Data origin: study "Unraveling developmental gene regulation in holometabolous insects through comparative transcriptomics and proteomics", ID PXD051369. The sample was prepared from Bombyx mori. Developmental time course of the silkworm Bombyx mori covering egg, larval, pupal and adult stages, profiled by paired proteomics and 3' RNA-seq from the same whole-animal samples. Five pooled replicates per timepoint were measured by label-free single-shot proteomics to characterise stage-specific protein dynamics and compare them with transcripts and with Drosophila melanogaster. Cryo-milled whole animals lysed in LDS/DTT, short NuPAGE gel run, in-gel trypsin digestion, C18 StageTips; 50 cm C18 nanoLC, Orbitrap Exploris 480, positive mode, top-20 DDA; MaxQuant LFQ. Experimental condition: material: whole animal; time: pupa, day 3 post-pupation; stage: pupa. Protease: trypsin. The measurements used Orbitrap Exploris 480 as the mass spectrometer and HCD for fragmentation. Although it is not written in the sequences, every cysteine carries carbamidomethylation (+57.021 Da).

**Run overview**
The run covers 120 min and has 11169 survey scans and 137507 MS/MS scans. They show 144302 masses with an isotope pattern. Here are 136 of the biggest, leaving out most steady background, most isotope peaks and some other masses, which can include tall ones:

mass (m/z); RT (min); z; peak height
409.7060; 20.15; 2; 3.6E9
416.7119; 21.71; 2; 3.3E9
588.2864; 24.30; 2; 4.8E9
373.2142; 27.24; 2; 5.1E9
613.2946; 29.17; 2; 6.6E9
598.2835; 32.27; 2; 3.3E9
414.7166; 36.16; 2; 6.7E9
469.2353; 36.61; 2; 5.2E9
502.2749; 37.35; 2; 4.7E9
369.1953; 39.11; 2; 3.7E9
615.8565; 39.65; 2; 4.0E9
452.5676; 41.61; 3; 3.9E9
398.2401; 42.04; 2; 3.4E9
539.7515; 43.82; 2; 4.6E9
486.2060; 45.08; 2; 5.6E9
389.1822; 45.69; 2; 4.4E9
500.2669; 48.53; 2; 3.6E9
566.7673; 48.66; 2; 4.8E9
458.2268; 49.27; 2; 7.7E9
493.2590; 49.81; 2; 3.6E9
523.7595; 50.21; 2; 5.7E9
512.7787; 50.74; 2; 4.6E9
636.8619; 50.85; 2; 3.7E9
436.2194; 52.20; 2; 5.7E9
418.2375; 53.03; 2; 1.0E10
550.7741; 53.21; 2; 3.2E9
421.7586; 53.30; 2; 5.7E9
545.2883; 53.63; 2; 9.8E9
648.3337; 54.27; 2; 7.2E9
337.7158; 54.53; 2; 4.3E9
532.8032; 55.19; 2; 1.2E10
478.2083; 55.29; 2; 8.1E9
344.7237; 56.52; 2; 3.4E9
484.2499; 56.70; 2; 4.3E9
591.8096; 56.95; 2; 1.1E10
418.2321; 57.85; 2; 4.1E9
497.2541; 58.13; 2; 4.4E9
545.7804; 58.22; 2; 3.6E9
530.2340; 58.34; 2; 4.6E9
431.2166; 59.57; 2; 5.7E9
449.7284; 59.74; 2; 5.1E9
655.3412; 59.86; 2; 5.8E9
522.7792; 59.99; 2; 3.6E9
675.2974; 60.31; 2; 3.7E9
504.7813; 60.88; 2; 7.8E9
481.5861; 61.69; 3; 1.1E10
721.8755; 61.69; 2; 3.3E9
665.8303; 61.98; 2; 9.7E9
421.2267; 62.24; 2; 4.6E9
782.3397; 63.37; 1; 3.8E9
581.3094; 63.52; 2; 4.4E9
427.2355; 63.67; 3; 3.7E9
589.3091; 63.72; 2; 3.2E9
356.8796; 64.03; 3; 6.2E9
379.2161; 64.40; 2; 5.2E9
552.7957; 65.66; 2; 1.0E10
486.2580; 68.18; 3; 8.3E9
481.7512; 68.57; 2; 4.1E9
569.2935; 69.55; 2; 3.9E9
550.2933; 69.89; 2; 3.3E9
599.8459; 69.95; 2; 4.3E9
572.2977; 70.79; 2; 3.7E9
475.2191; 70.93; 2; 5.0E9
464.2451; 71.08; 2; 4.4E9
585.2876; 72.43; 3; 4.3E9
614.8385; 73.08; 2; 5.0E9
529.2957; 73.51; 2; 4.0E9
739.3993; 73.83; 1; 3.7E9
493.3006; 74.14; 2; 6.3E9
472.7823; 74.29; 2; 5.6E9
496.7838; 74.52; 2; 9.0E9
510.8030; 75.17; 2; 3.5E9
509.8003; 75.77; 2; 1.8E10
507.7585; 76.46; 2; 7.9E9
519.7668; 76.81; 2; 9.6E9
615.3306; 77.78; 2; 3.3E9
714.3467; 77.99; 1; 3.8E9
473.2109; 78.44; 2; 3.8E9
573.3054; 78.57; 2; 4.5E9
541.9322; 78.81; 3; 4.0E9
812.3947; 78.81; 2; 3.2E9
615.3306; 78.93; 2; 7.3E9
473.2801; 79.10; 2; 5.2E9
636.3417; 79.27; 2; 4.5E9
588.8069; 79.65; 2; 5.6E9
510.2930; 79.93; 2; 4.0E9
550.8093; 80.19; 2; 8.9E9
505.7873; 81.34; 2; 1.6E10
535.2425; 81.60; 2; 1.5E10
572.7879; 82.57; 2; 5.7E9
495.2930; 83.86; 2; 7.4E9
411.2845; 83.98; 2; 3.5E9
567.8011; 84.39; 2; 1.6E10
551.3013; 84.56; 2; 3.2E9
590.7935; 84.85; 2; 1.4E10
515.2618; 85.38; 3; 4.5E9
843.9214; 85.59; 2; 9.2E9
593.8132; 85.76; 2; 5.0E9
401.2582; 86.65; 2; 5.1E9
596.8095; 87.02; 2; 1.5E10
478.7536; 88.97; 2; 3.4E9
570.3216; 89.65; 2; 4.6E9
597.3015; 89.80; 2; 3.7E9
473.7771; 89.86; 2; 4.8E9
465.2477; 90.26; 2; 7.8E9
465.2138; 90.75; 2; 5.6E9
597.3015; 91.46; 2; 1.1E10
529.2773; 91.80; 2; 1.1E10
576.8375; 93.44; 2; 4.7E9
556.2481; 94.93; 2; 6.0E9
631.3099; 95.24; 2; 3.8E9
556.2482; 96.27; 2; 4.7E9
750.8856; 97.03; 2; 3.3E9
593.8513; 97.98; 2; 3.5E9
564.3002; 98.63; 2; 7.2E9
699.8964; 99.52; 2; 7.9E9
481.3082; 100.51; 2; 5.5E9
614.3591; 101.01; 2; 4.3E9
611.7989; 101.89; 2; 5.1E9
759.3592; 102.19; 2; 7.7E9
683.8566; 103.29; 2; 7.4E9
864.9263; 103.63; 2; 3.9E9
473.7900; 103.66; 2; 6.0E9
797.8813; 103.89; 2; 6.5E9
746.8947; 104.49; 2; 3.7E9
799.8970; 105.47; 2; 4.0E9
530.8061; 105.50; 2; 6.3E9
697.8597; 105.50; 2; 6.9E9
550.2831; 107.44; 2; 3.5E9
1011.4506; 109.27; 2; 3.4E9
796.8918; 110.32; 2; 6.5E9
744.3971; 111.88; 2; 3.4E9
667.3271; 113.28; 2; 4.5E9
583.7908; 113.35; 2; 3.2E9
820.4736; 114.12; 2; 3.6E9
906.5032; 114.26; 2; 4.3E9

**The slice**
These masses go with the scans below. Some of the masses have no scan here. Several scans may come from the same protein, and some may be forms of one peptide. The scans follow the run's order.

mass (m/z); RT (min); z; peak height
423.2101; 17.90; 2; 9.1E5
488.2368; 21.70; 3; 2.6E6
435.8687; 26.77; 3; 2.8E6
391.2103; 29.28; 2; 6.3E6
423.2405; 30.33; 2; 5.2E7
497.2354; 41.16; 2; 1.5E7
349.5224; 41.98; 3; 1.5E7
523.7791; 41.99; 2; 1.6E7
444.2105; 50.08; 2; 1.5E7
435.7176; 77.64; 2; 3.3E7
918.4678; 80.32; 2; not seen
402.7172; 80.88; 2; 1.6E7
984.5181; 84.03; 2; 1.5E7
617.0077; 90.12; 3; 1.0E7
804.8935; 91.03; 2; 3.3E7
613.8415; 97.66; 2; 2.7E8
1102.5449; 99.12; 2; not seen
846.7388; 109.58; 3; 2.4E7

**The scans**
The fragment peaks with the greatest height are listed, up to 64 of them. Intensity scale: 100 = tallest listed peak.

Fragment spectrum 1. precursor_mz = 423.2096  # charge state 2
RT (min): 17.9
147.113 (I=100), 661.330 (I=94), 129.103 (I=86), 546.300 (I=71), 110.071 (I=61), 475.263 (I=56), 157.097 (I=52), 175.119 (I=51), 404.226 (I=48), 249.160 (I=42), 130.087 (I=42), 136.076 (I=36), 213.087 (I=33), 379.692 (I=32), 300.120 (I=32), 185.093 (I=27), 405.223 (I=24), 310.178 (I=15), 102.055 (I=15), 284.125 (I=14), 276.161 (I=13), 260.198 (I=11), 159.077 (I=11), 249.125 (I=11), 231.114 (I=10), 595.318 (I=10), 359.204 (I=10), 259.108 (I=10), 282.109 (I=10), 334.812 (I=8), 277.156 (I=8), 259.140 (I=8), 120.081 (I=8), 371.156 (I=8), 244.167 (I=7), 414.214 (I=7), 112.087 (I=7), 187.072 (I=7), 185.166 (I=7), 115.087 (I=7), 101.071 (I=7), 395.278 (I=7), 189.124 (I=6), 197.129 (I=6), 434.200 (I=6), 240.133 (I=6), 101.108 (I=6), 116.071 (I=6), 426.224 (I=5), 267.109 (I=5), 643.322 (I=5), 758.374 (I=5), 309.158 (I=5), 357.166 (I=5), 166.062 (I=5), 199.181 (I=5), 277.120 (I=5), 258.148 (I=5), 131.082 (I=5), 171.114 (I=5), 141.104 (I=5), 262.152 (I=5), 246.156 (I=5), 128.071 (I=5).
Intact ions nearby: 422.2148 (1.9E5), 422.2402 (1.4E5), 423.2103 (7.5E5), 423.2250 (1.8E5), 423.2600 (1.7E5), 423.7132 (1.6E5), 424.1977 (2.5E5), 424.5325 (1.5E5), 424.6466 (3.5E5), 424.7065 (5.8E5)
Proposed peptide: SPDAAGATR
Conf.: secure
Protein: Protein Skeletor (A0A8R2C9E3)
Ions assigned: R-NH3 immonium = 112.09, a2 = 157.10, internal DA-CO = 159.08, y1 = 175.12, b2 = 185.09, internal DA = 187.07, internal PD = 213.09, y2-NH3 = 259.14, b3-H2O = 282.11, internal PDA = 284.13, b3 = 300.12, b4 = 371.16, y8^2+ = 379.69, y4 = 404.23, y5 = 475.26, y6 = 546.30, y7-H2O = 643.32, y7 = 661.33, y8 = 758.37

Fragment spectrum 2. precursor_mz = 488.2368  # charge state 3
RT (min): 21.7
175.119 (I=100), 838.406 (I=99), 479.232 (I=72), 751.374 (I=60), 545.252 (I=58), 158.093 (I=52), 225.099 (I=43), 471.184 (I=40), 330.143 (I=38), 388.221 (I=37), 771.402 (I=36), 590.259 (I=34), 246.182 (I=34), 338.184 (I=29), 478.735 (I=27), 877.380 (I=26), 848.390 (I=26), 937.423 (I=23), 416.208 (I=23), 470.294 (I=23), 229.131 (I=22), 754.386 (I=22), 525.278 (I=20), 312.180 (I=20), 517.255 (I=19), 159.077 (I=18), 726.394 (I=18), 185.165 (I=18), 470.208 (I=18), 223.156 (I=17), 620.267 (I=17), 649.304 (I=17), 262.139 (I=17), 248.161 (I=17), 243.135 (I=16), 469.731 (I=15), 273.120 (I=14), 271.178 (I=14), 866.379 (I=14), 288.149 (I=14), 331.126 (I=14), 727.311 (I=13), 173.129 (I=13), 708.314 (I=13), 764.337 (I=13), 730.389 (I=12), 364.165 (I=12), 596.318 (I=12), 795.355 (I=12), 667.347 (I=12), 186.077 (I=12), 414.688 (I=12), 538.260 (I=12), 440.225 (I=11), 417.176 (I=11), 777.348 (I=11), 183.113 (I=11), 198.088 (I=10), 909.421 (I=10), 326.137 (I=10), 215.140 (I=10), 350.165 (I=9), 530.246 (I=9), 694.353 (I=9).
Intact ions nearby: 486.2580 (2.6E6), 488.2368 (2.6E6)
Proposed peptide: RMQEYSAAHGPSK via the M+1 peak
Conf.: secure
Protein: NADH dehydrogenase [ubiquinone] flavoprotein 1, mitochondrial (A0A8R2DNF3)
Ions assigned: b2 = 288.15, y4 = 388.22, b3 = 416.21, a4 = 517.26, y5 = 525.28, b4 = 545.25, y6 = 596.32, y7 = 667.35, b5 = 708.31, y8 = 754.39, b6 = 795.36, b7 = 866.38, a8 = 909.42, b8 = 937.42

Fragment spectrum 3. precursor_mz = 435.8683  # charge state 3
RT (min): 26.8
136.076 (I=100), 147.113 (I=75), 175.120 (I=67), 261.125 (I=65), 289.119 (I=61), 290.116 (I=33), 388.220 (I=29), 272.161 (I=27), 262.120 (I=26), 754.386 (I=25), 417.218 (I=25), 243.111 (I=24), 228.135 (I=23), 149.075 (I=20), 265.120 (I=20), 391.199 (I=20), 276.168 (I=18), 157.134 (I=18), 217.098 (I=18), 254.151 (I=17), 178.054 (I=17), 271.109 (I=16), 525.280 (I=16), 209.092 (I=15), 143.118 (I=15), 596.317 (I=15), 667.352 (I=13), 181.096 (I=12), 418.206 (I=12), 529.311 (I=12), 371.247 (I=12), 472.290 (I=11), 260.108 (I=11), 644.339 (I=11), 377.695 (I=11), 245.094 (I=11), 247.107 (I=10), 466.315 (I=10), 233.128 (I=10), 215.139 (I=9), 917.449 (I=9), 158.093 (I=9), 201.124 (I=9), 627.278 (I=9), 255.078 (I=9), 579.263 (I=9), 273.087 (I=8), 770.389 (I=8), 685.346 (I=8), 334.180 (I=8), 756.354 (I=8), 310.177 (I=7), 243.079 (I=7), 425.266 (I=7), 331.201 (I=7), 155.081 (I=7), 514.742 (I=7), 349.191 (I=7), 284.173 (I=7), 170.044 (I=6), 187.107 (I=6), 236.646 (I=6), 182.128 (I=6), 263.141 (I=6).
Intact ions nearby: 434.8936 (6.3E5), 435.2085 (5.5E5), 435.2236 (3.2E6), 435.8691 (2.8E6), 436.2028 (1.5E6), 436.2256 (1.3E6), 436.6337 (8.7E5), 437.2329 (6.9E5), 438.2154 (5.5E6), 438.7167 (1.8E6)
Proposed peptide: MQEYSAAHGPSK
Conf.: secure
Protein: NADH dehydrogenase [ubiquinone] flavoprotein 1, mitochondrial (A0A8R2DNF3)
Ions assigned: Y immonium = 136.08, y1 = 147.11, b2-NH3 = 243.08, b2 = 260.11, y5^2+ = 263.14, y3 = 331.20, y7^2+ = 334.18, y8^2+ = 377.70, y4 = 388.22, y10-H2O^2+ = 514.74, y5 = 525.28, y11-NH3^2+ = 579.26, y6 = 596.32, y7 = 667.35, y8 = 754.39, y9 = 917.45

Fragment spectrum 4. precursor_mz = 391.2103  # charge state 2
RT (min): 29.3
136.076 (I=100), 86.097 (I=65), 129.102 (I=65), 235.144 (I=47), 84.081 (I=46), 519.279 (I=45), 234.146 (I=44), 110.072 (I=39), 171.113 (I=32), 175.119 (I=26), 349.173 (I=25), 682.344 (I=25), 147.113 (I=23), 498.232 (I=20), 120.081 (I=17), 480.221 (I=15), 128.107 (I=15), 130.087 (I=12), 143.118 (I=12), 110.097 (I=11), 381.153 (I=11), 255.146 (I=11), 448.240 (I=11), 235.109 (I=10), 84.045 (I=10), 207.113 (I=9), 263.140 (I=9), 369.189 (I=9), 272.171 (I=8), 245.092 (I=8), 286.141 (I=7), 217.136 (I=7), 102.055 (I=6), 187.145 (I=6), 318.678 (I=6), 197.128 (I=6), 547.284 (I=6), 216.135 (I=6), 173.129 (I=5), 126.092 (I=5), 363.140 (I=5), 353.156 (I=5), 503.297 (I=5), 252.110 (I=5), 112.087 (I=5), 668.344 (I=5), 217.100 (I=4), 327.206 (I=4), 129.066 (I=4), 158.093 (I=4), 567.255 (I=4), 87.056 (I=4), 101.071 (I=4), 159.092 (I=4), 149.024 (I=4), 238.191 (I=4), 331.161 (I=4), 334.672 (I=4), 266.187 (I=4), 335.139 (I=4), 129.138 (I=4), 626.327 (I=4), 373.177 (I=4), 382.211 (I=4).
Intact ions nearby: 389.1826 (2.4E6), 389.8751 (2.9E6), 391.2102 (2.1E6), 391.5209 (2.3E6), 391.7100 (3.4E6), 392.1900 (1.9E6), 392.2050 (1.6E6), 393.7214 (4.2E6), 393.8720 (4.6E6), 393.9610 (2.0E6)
Proposed peptide: VYAVDSK
Conf.: secure
Protein: Protein Skeletor (A0A8R2C9E3)
Ions assigned: K-NH3 immonium = 84.08, y1-H2O = 129.10, y1-NH3 = 130.09, Y immonium = 136.08, y1 = 147.11, y2-H2O = 216.14, y2 = 234.15, a2 = 235.14, b2 = 263.14, internal AVD = 286.14, y3-H2O = 331.16, y3 = 349.17, y4 = 448.24, y5 = 519.28, y6 = 682.34

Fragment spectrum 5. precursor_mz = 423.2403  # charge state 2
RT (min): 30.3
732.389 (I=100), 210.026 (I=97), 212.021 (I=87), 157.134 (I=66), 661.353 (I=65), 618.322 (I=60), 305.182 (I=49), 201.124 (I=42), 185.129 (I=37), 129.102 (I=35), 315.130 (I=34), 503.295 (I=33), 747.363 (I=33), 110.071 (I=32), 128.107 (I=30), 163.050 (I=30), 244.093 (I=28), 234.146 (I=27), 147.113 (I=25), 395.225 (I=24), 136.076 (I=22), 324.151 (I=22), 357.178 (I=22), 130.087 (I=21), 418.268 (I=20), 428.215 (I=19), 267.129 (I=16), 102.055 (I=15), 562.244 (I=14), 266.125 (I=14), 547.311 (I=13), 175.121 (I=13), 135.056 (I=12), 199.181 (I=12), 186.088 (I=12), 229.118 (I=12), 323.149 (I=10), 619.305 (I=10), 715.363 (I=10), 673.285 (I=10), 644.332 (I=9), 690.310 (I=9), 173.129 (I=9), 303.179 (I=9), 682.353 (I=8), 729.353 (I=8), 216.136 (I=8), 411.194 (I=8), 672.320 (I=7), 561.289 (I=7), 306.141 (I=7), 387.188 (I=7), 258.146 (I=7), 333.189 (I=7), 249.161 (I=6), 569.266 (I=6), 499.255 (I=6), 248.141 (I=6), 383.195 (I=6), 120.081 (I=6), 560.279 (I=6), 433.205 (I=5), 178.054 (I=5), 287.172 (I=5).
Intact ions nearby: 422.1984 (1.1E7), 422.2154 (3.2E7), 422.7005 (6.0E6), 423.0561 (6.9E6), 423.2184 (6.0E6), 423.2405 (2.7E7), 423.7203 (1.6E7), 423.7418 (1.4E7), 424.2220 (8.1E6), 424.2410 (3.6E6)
Proposed peptide: IANEIASK
Conf.: secure
Protein: Ribosome-associated membrane protein 4 (692773, Q4PJ12)
Ions assigned: E immonium = 102.06, y1-H2O = 129.10, y1-NH3 = 130.09, y1 = 147.11, a2 = 157.13, b2 = 185.13, y4-NH3^2+ = 201.12, y2-H2O = 216.14, y2 = 234.15, y3-H2O = 287.17, y3 = 305.18, internal ANE = 315.13, internal NEI = 357.18, y4 = 418.27, b4 = 428.22, y5 = 547.31, y6-NH3 = 644.33, y6 = 661.35, y7-NH3 = 715.36, y7 = 732.39

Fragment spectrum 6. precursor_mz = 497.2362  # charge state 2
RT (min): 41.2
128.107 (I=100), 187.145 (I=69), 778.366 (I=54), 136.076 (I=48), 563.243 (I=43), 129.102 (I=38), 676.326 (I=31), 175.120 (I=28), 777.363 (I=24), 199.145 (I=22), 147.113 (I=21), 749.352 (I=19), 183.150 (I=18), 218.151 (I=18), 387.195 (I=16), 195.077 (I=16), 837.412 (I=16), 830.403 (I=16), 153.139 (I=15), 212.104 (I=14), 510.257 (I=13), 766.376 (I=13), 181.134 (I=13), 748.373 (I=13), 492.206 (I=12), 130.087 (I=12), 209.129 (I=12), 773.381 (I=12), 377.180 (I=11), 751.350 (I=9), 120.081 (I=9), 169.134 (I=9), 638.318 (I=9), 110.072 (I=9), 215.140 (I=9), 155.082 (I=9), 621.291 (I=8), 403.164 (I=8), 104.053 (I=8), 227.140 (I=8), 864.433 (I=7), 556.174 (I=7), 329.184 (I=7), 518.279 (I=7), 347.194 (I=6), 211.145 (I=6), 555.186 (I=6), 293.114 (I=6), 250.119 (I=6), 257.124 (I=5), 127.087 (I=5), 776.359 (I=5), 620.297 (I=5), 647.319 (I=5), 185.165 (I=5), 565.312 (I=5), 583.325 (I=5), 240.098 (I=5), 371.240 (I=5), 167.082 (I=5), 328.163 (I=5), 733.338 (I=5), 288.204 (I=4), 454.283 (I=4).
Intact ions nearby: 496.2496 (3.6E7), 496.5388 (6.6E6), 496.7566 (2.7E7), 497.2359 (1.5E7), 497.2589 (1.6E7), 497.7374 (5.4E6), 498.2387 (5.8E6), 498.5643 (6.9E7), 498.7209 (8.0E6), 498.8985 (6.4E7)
Proposed peptide: YGPLADSDR
Conf.: secure
Protein: NADH dehydrogenase [ubiquinone] flavoprotein 1, mitochondrial (A0A8R2DNF3)
Ions assigned: Y immonium = 136.08, y1 = 175.12, y3 = 377.18, y7^2+ = 387.20, y4 = 492.21, y5 = 563.24, y6 = 676.33, y7 = 773.38, y8 = 830.40

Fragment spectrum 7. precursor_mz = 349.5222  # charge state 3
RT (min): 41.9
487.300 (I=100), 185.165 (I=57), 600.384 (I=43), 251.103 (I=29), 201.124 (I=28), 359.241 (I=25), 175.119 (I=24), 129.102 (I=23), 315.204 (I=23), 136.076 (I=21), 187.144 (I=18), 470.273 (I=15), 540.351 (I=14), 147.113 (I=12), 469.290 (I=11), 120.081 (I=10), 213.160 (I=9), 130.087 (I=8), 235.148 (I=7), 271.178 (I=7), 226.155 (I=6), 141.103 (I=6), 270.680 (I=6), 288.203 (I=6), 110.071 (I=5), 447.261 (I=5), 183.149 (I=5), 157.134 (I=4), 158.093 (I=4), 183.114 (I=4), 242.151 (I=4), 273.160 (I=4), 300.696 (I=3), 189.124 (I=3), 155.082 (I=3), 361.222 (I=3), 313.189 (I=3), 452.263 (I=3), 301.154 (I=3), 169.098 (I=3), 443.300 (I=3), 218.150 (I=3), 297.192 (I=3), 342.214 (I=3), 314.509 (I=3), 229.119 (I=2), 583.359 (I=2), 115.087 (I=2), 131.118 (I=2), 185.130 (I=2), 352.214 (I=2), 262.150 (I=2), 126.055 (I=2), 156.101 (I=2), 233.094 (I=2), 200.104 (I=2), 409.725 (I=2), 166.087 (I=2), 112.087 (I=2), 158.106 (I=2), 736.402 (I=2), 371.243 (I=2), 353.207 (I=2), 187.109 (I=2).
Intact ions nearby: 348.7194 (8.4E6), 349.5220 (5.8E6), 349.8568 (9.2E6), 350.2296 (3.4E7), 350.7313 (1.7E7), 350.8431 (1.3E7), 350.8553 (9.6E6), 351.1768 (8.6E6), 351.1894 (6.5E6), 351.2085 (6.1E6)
Proposed peptide: DLDYPKPAK
Conf.: secure
Protein: Protein Skeletor (A0A8R2C9E3)
Ions assigned: y1-H2O = 129.10, y1-NH3 = 130.09, Y immonium = 136.08, y1 = 147.11, y3^2+ = 158.11, a2 = 201.12, y2 = 218.15, b2 = 229.12, y5^2+ = 270.68, y3-H2O = 297.19, y3 = 315.20, y6^2+ = 352.21, y7^2+ = 409.73, y4 = 443.30, y5 = 540.35

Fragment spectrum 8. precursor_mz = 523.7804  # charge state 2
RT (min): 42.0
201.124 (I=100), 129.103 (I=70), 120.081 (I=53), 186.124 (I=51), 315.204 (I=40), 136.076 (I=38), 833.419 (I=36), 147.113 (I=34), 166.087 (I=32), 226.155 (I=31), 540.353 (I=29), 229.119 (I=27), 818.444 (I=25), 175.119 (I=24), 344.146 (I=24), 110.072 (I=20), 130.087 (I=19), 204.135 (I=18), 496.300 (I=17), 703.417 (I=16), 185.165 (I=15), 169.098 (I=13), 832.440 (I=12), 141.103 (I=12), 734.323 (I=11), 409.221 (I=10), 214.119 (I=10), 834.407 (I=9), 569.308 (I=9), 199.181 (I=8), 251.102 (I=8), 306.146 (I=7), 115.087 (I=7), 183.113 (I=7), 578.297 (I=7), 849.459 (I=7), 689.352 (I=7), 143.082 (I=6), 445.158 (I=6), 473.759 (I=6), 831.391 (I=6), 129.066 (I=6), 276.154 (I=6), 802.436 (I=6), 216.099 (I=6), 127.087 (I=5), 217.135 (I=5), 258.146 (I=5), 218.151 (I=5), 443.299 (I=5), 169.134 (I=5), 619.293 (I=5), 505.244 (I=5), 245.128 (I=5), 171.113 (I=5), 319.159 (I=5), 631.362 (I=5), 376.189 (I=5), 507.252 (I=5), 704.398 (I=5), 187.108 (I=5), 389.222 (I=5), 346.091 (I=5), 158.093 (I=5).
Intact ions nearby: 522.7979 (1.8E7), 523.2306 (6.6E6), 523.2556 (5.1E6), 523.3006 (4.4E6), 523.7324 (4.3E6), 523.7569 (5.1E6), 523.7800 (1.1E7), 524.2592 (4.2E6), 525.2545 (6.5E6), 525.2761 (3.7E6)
Same neutral mass as scan 7, in a different charge state and at about the same time. Shared peaks include that scan's b2, y1, y2, y3, y4 and y5.
Proposed peptide: DLDYPKPAK
Conf.: secure
Protein: Protein Skeletor (A0A8R2C9E3)
Ions assigned: y1-H2O = 129.10, y1-NH3 = 130.09, Y immonium = 136.08, y1 = 147.11, a2 = 201.12, y2 = 218.15, b2 = 229.12, y3 = 315.20, b3 = 344.15, internal YPK = 389.22, y4 = 443.30, y5 = 540.35, y6 = 703.42, y7 = 818.44

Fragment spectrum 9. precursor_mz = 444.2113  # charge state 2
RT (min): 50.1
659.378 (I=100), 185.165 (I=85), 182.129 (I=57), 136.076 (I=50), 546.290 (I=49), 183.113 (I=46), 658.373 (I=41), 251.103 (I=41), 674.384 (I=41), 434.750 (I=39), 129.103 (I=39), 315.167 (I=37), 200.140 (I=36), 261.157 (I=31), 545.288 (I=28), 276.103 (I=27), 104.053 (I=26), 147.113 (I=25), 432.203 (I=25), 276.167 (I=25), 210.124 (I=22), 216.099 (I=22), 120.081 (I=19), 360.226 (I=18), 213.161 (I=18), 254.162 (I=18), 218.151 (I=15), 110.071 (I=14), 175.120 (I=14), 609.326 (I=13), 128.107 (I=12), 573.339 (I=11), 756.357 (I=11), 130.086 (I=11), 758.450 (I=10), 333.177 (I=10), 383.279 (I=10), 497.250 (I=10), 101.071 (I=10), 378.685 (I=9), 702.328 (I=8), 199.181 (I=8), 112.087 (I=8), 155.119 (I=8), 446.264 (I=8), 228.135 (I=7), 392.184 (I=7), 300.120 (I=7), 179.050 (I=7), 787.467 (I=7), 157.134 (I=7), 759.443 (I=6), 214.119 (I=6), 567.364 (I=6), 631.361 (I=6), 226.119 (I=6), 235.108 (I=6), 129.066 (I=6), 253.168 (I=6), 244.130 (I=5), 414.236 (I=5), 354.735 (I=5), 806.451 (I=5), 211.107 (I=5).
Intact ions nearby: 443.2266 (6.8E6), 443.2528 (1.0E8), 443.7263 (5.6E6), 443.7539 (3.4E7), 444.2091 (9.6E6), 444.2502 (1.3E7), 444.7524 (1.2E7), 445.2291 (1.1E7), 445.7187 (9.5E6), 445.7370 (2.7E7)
Proposed peptide: DYYLDAK
Conf.: probable
Protein: Protein Skeletor (A0A8R2C9E3)
Ions assigned: y1-H2O = 129.10, y1-NH3 = 130.09, Y immonium = 136.08, y1 = 147.11, y2-H2O = 200.14, y2 = 218.15, a2 = 251.10, y3-H2O = 315.17, y3 = 333.18, y4 = 446.26, y5 = 609.33

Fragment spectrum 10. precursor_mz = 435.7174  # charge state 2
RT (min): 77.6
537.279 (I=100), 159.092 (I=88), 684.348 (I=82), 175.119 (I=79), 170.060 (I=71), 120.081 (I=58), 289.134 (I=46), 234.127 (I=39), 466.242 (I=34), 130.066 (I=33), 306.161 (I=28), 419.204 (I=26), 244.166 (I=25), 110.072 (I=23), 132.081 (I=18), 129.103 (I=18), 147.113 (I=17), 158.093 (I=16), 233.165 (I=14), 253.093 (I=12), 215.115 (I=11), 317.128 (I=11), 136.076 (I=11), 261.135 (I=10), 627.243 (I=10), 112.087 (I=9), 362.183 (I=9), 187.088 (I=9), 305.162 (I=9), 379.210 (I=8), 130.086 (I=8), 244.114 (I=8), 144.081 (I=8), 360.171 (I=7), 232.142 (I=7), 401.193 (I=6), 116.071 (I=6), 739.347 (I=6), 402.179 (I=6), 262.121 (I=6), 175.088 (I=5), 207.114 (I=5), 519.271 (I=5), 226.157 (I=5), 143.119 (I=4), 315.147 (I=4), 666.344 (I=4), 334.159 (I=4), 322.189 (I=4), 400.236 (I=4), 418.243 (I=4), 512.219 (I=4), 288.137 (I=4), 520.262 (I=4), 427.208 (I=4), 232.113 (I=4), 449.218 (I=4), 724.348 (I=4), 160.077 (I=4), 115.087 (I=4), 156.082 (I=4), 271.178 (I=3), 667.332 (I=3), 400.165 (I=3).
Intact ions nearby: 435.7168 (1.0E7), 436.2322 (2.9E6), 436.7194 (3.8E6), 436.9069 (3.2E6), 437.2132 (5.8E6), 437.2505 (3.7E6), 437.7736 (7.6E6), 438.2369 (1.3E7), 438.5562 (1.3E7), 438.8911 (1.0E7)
Proposed peptide: WFASFGR
Conf.: secure
Protein: NADH dehydrogenase [ubiquinone] flavoprotein 1, mitochondrial (A0A8R2DNF3)
Ions assigned: R-NH3 immonium = 112.09, F immonium = 120.08, y1-NH3 = 158.09, W immonium = 159.09, y1 = 175.12, y2-NH3 = 215.12, y2 = 232.14, a2 = 306.16, b2 = 334.16, y3-NH3 = 362.18, y3 = 379.21, precursor-NH3^2+ = 427.21, y4-NH3 = 449.22, y4 = 466.24, y5-H2O = 519.27, y5 = 537.28, y6-H2O = 666.34, y6 = 684.35

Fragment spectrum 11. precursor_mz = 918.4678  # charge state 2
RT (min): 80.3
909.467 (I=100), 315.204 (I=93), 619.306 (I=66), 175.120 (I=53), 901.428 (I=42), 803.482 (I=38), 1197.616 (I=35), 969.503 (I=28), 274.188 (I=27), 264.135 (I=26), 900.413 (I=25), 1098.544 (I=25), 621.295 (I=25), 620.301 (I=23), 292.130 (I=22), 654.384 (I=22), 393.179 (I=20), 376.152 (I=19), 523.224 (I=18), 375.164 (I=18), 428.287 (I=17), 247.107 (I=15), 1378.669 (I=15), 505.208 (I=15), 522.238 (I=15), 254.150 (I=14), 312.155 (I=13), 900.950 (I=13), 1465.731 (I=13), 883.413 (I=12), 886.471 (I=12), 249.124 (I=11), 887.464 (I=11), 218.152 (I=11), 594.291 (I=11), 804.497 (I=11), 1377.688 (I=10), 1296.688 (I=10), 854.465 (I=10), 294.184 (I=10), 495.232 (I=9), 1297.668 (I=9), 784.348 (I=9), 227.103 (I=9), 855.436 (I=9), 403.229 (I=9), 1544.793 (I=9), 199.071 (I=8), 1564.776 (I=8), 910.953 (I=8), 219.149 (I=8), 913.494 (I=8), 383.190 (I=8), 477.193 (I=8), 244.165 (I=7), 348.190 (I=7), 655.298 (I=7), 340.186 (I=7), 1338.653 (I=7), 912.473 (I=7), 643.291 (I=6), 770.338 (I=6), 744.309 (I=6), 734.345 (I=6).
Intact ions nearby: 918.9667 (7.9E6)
Proposed peptide: QYTFVVEGGSNPEIPAK
Conf.: secure
Protein: Protein Skeletor (A0A8R2C9E3)
Ions assigned: y2 = 218.15, internal PE = 227.10, internal TF = 249.12, a2 = 264.14, b2 = 292.13, y3 = 315.20, internal PEI = 340.19, internal TFV = 348.19, b3-H2O = 375.16, b3-NH3 = 376.15, b3 = 393.18, y4 = 428.29, b4-H2O = 522.24, b4-NH3 = 523.22, y6 = 654.38, precursor-H2O^2+ = 909.47, y9 = 912.47, y10 = 969.50, y11 = 1098.54, y12 = 1197.62, y13 = 1296.69, y15 = 1544.79

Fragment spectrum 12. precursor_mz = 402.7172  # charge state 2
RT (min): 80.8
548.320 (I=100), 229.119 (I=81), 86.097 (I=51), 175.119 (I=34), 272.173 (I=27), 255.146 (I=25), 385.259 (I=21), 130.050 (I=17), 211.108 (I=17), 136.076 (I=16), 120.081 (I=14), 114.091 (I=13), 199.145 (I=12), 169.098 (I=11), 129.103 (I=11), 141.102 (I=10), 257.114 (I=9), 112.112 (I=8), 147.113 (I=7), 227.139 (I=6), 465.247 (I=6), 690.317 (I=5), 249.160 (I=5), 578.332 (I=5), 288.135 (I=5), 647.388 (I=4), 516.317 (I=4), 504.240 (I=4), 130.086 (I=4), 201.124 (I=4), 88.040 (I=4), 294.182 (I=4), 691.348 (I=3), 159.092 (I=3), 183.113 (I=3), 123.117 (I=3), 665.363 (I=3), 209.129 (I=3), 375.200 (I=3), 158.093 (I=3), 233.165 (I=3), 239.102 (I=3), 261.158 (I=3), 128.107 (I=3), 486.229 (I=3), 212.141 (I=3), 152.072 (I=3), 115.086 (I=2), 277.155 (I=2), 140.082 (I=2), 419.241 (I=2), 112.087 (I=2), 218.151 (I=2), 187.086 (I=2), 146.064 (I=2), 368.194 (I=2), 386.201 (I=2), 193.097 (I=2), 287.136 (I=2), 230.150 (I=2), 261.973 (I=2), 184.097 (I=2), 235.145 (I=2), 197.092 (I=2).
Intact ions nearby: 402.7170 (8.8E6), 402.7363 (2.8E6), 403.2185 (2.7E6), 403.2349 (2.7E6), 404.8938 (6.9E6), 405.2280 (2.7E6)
Proposed peptide: no peptide assigned

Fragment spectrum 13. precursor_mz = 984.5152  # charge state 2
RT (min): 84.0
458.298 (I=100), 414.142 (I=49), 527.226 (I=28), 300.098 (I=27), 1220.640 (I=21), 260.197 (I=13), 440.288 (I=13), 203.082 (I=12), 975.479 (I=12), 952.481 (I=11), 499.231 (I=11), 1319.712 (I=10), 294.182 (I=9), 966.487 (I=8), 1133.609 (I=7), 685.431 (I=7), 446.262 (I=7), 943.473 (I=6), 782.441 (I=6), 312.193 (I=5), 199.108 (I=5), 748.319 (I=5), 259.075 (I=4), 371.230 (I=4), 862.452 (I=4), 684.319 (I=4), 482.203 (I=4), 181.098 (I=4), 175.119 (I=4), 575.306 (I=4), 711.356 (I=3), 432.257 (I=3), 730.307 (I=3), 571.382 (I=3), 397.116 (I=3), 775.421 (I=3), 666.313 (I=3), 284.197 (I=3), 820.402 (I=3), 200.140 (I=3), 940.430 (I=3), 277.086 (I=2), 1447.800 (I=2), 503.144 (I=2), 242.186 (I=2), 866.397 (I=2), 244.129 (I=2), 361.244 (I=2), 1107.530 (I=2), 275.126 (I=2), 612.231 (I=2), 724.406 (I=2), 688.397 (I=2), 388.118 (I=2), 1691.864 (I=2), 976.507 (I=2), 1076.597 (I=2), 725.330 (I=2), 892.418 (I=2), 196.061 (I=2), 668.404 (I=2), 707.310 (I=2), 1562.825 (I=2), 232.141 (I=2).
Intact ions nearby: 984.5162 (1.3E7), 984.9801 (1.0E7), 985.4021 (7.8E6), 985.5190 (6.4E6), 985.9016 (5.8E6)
Proposed peptide: no confident match

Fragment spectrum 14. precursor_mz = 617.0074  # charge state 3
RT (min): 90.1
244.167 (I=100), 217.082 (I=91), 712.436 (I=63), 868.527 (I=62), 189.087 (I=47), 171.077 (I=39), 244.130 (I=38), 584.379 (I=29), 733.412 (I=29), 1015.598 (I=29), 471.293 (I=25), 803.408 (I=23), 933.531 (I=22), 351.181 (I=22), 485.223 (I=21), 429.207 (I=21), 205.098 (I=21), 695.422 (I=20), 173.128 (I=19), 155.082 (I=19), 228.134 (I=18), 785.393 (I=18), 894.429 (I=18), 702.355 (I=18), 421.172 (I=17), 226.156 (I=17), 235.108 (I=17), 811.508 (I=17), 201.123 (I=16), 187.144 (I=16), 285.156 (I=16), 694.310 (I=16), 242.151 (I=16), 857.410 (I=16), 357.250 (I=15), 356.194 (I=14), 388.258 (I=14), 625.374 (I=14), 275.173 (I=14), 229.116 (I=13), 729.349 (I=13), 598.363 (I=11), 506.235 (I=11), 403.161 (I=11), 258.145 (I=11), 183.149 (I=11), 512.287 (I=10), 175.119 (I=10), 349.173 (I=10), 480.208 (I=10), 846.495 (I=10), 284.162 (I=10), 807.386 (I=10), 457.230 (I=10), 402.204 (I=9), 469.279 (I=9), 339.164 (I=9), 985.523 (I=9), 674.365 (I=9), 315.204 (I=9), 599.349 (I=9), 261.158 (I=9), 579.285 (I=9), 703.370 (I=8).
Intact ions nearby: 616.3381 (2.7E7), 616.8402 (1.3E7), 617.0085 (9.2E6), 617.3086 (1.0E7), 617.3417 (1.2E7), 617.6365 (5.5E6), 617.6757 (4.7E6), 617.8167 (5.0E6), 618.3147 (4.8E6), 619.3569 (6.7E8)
Proposed peptide: YRGEPVTISLSDGLTLK
Conf.: probable
Protein: Protein Skeletor (A0A8R2C9E3)
Ions assigned: b7^2+ = 402.20, b4 = 506.24, a6 = 674.37, b6 = 702.36, y7 = 733.41, b7-H2O = 785.39, b7 = 803.41, y8 = 846.50, y9 = 933.53, b9-H2O = 985.52
Probable co-eluting peptide: TDFGVQINLPK, charge 2, m/z 616.34; its peaks: b2 = 217.08, y2 = 244.17, y3 = 357.25, b4 = 421.17, y4 = 471.29, y5 = 584.38, y6 = 712.44, y7 = 811.51, y8 = 868.53, y9 = 1015.60

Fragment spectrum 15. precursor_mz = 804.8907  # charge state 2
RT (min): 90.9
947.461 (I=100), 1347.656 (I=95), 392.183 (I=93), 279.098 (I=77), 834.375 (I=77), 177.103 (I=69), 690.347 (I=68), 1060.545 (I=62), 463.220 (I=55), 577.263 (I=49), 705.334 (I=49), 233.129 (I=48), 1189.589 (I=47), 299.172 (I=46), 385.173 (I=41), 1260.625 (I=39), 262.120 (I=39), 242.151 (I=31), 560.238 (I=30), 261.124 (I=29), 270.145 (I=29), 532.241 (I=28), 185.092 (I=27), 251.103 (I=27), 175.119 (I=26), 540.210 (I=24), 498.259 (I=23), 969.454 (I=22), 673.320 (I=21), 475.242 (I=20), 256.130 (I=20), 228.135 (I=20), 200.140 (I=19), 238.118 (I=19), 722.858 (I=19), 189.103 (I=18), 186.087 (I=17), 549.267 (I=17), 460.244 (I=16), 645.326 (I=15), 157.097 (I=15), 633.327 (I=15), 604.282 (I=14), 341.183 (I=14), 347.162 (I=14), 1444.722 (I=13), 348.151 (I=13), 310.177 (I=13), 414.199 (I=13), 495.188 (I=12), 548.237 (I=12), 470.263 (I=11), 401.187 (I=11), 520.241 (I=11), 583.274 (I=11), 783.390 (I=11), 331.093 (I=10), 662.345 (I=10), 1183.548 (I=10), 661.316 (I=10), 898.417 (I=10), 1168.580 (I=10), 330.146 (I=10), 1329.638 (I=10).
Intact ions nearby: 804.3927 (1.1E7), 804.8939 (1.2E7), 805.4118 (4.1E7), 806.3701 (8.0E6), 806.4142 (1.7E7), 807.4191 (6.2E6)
Proposed peptide: unidentified
Part of the spectrum fits: YPSAELLETEWNR, charge 2, m/z 804.39; its peaks: y1 = 175.12, b2 = 261.12, y3 = 475.24, b5 = 548.24, y4 = 604.28, b6 = 661.32, y5 = 705.33, y6 = 834.38, y7 = 947.46, y8 = 1060.55, y9 = 1189.59, y10 = 1260.63, y11 = 1347.66

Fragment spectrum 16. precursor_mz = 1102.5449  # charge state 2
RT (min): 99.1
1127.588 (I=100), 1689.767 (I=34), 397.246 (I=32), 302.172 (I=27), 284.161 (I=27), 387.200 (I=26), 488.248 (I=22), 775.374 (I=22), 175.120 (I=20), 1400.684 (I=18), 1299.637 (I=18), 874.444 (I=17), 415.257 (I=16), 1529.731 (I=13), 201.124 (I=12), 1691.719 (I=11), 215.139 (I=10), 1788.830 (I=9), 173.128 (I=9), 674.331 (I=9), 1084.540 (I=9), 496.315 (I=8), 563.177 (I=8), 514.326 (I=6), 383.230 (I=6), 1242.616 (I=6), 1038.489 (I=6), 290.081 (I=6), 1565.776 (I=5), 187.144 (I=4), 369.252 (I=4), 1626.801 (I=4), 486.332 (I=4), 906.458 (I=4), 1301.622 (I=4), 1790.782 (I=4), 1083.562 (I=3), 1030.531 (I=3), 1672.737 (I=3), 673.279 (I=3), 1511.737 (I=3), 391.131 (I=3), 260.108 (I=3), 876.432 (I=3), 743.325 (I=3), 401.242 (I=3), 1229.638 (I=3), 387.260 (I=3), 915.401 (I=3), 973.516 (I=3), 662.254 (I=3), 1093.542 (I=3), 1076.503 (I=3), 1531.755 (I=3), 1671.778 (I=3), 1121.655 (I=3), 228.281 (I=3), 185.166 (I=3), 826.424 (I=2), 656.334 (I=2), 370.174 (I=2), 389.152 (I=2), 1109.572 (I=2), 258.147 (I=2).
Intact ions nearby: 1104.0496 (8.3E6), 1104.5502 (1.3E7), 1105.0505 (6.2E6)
Proposed peptide: SLTLVCETGDPGVVTWTPDR via the M+1 peak
Conf.: secure
Protein: Protein Skeletor (A0A8R2C9E3)
Ions assigned: a2 = 173.13, y1 = 175.12, internal LT-CO = 187.14, b2 = 201.12, internal LT = 215.14, internal VC = 260.11, b3-H2O = 284.16, internal CE = 290.08, b3 = 302.17, y3-NH3 = 370.17, y3 = 387.20, a4 = 387.26, internal VCE = 389.15, internal CET = 391.13, b4-H2O = 397.25, b4 = 415.26, a5 = 486.33, y4 = 488.25, b5-H2O = 496.32, b5 = 514.33, y5 = 674.33, y6 = 775.37, y7 = 874.44, y8 = 973.52, y9 = 1030.53, b10 = 1076.50, y10-H2O = 1109.57, y10 = 1127.59, y11 = 1242.62, y12 = 1299.64, y13 = 1400.68, b15-H2O = 1511.74, y15-NH3 = 1672.74, y15 = 1689.77, y16 = 1788.83

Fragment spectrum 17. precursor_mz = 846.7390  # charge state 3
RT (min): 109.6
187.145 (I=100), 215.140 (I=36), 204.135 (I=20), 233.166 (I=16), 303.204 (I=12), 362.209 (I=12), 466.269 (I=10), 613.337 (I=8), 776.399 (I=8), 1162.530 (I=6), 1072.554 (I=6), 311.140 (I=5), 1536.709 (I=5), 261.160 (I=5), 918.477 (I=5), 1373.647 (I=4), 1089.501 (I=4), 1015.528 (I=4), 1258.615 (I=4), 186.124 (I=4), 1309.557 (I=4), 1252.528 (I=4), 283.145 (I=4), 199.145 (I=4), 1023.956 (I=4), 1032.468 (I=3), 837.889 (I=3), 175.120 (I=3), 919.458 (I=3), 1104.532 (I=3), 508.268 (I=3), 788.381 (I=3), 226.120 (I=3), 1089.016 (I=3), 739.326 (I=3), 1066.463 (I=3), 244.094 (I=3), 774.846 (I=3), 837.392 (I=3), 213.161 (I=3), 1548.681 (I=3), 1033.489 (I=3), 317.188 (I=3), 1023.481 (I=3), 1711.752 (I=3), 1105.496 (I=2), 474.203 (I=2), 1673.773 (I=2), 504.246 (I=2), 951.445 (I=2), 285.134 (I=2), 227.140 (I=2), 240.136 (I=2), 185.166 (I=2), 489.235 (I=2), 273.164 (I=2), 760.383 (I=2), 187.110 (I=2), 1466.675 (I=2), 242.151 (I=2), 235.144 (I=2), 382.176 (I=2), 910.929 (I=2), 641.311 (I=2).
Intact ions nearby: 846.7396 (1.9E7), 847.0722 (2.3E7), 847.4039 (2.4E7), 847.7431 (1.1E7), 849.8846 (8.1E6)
Proposed peptide: TLFIQDFHYDGEGPAAYFYVGK
Conf.: secure
Protein: Protein Skeletor (A0A8R2C9E3)
Ions assigned: y2-H2O = 186.12, y2-NH3 = 187.11, a2 = 187.15, y2 = 204.14, b2 = 215.14, internal GPA = 226.12, internal LF-CO = 233.17, internal PAA = 240.14, internal IQ = 242.15, internal QD = 244.09, internal LF = 261.16, internal YF-CO = 283.15, internal FH = 285.13, y3 = 303.20, internal YF = 311.14, b3 = 362.21, internal AYF = 382.18, y4 = 466.27, internal YFY = 474.20, internal FIQD = 504.25, y9^2+ = 508.27, y5 = 613.34, y6 = 776.40, y15^2+ = 837.39, b15-NH3^2+ = 837.89, y16^2+ = 910.93, y8 = 918.48, y9 = 1015.53, y18-NH3^2+ = 1023.96, y18^2+ = 1032.47, y10 = 1072.55, y19^2+ = 1089.02, y12 = 1258.62, y13 = 1373.65, b12 = 1466.68, y14 = 1536.71, y15 = 1673.77

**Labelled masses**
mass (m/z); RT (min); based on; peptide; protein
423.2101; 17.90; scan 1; SPDAAGATR; Protein Skeletor (A0A8R2C9E3)
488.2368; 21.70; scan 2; RMQEYSAAHGPSK via the M+1 peak; NADH dehydrogenase [ubiquinone] flavoprotein 1, mitochondrial (A0A8R2DNF3)
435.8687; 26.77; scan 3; MQEYSAAHGPSK; NADH dehydrogenase [ubiquinone] flavoprotein 1, mitochondrial (A0A8R2DNF3)
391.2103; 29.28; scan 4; VYAVDSK; Protein Skeletor (A0A8R2C9E3)
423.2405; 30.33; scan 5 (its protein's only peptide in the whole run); IANEIASK; Ribosome-associated membrane protein 4 (Q4PJ12) (rests on one peptide)
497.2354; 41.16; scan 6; YGPLADSDR; NADH dehydrogenase [ubiquinone] flavoprotein 1, mitochondrial (A0A8R2DNF3)
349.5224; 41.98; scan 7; DLDYPKPAK; Protein Skeletor (A0A8R2C9E3)
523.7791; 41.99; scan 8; DLDYPKPAK; Protein Skeletor (A0A8R2C9E3)
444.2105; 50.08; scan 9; DYYLDAK; Protein Skeletor (A0A8R2C9E3)
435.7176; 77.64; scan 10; WFASFGR; NADH dehydrogenase [ubiquinone] flavoprotein 1, mitochondrial (A0A8R2DNF3)
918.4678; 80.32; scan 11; QYTFVVEGGSNPEIPAK; Protein Skeletor (A0A8R2C9E3)
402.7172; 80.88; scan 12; no label; -
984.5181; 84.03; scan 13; no label; -
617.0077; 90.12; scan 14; YRGEPVTISLSDGLTLK; Protein Skeletor (A0A8R2C9E3)
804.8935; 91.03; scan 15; no label; -
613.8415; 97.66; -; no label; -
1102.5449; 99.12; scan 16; SLTLVCETGDPGVVTWTPDR via the M+1 peak; Protein Skeletor (A0A8R2C9E3)
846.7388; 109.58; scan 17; TLFIQDFHYDGEGPAAYFYVGK; Protein Skeletor (A0A8R2C9E3)

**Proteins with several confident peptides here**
- Scans 1, 4, 7, 8, 9, 11, 14, 16 and 17: 8 peptides of Protein Skeletor (A0A8R2C9E3). These scans cover residues 98-126, 129-137, 151-167, 191-199, 396-402, 615-631 and 702-721 of its 1523 residues.
- Scans 2, 3, 6 and 10: 4 peptides of NADH dehydrogenase [ubiquinone] flavoprotein 1, mitochondrial (A0A8R2DNF3). These scans cover residues 44-52, 273-279 and 461-473 of its 478 residues.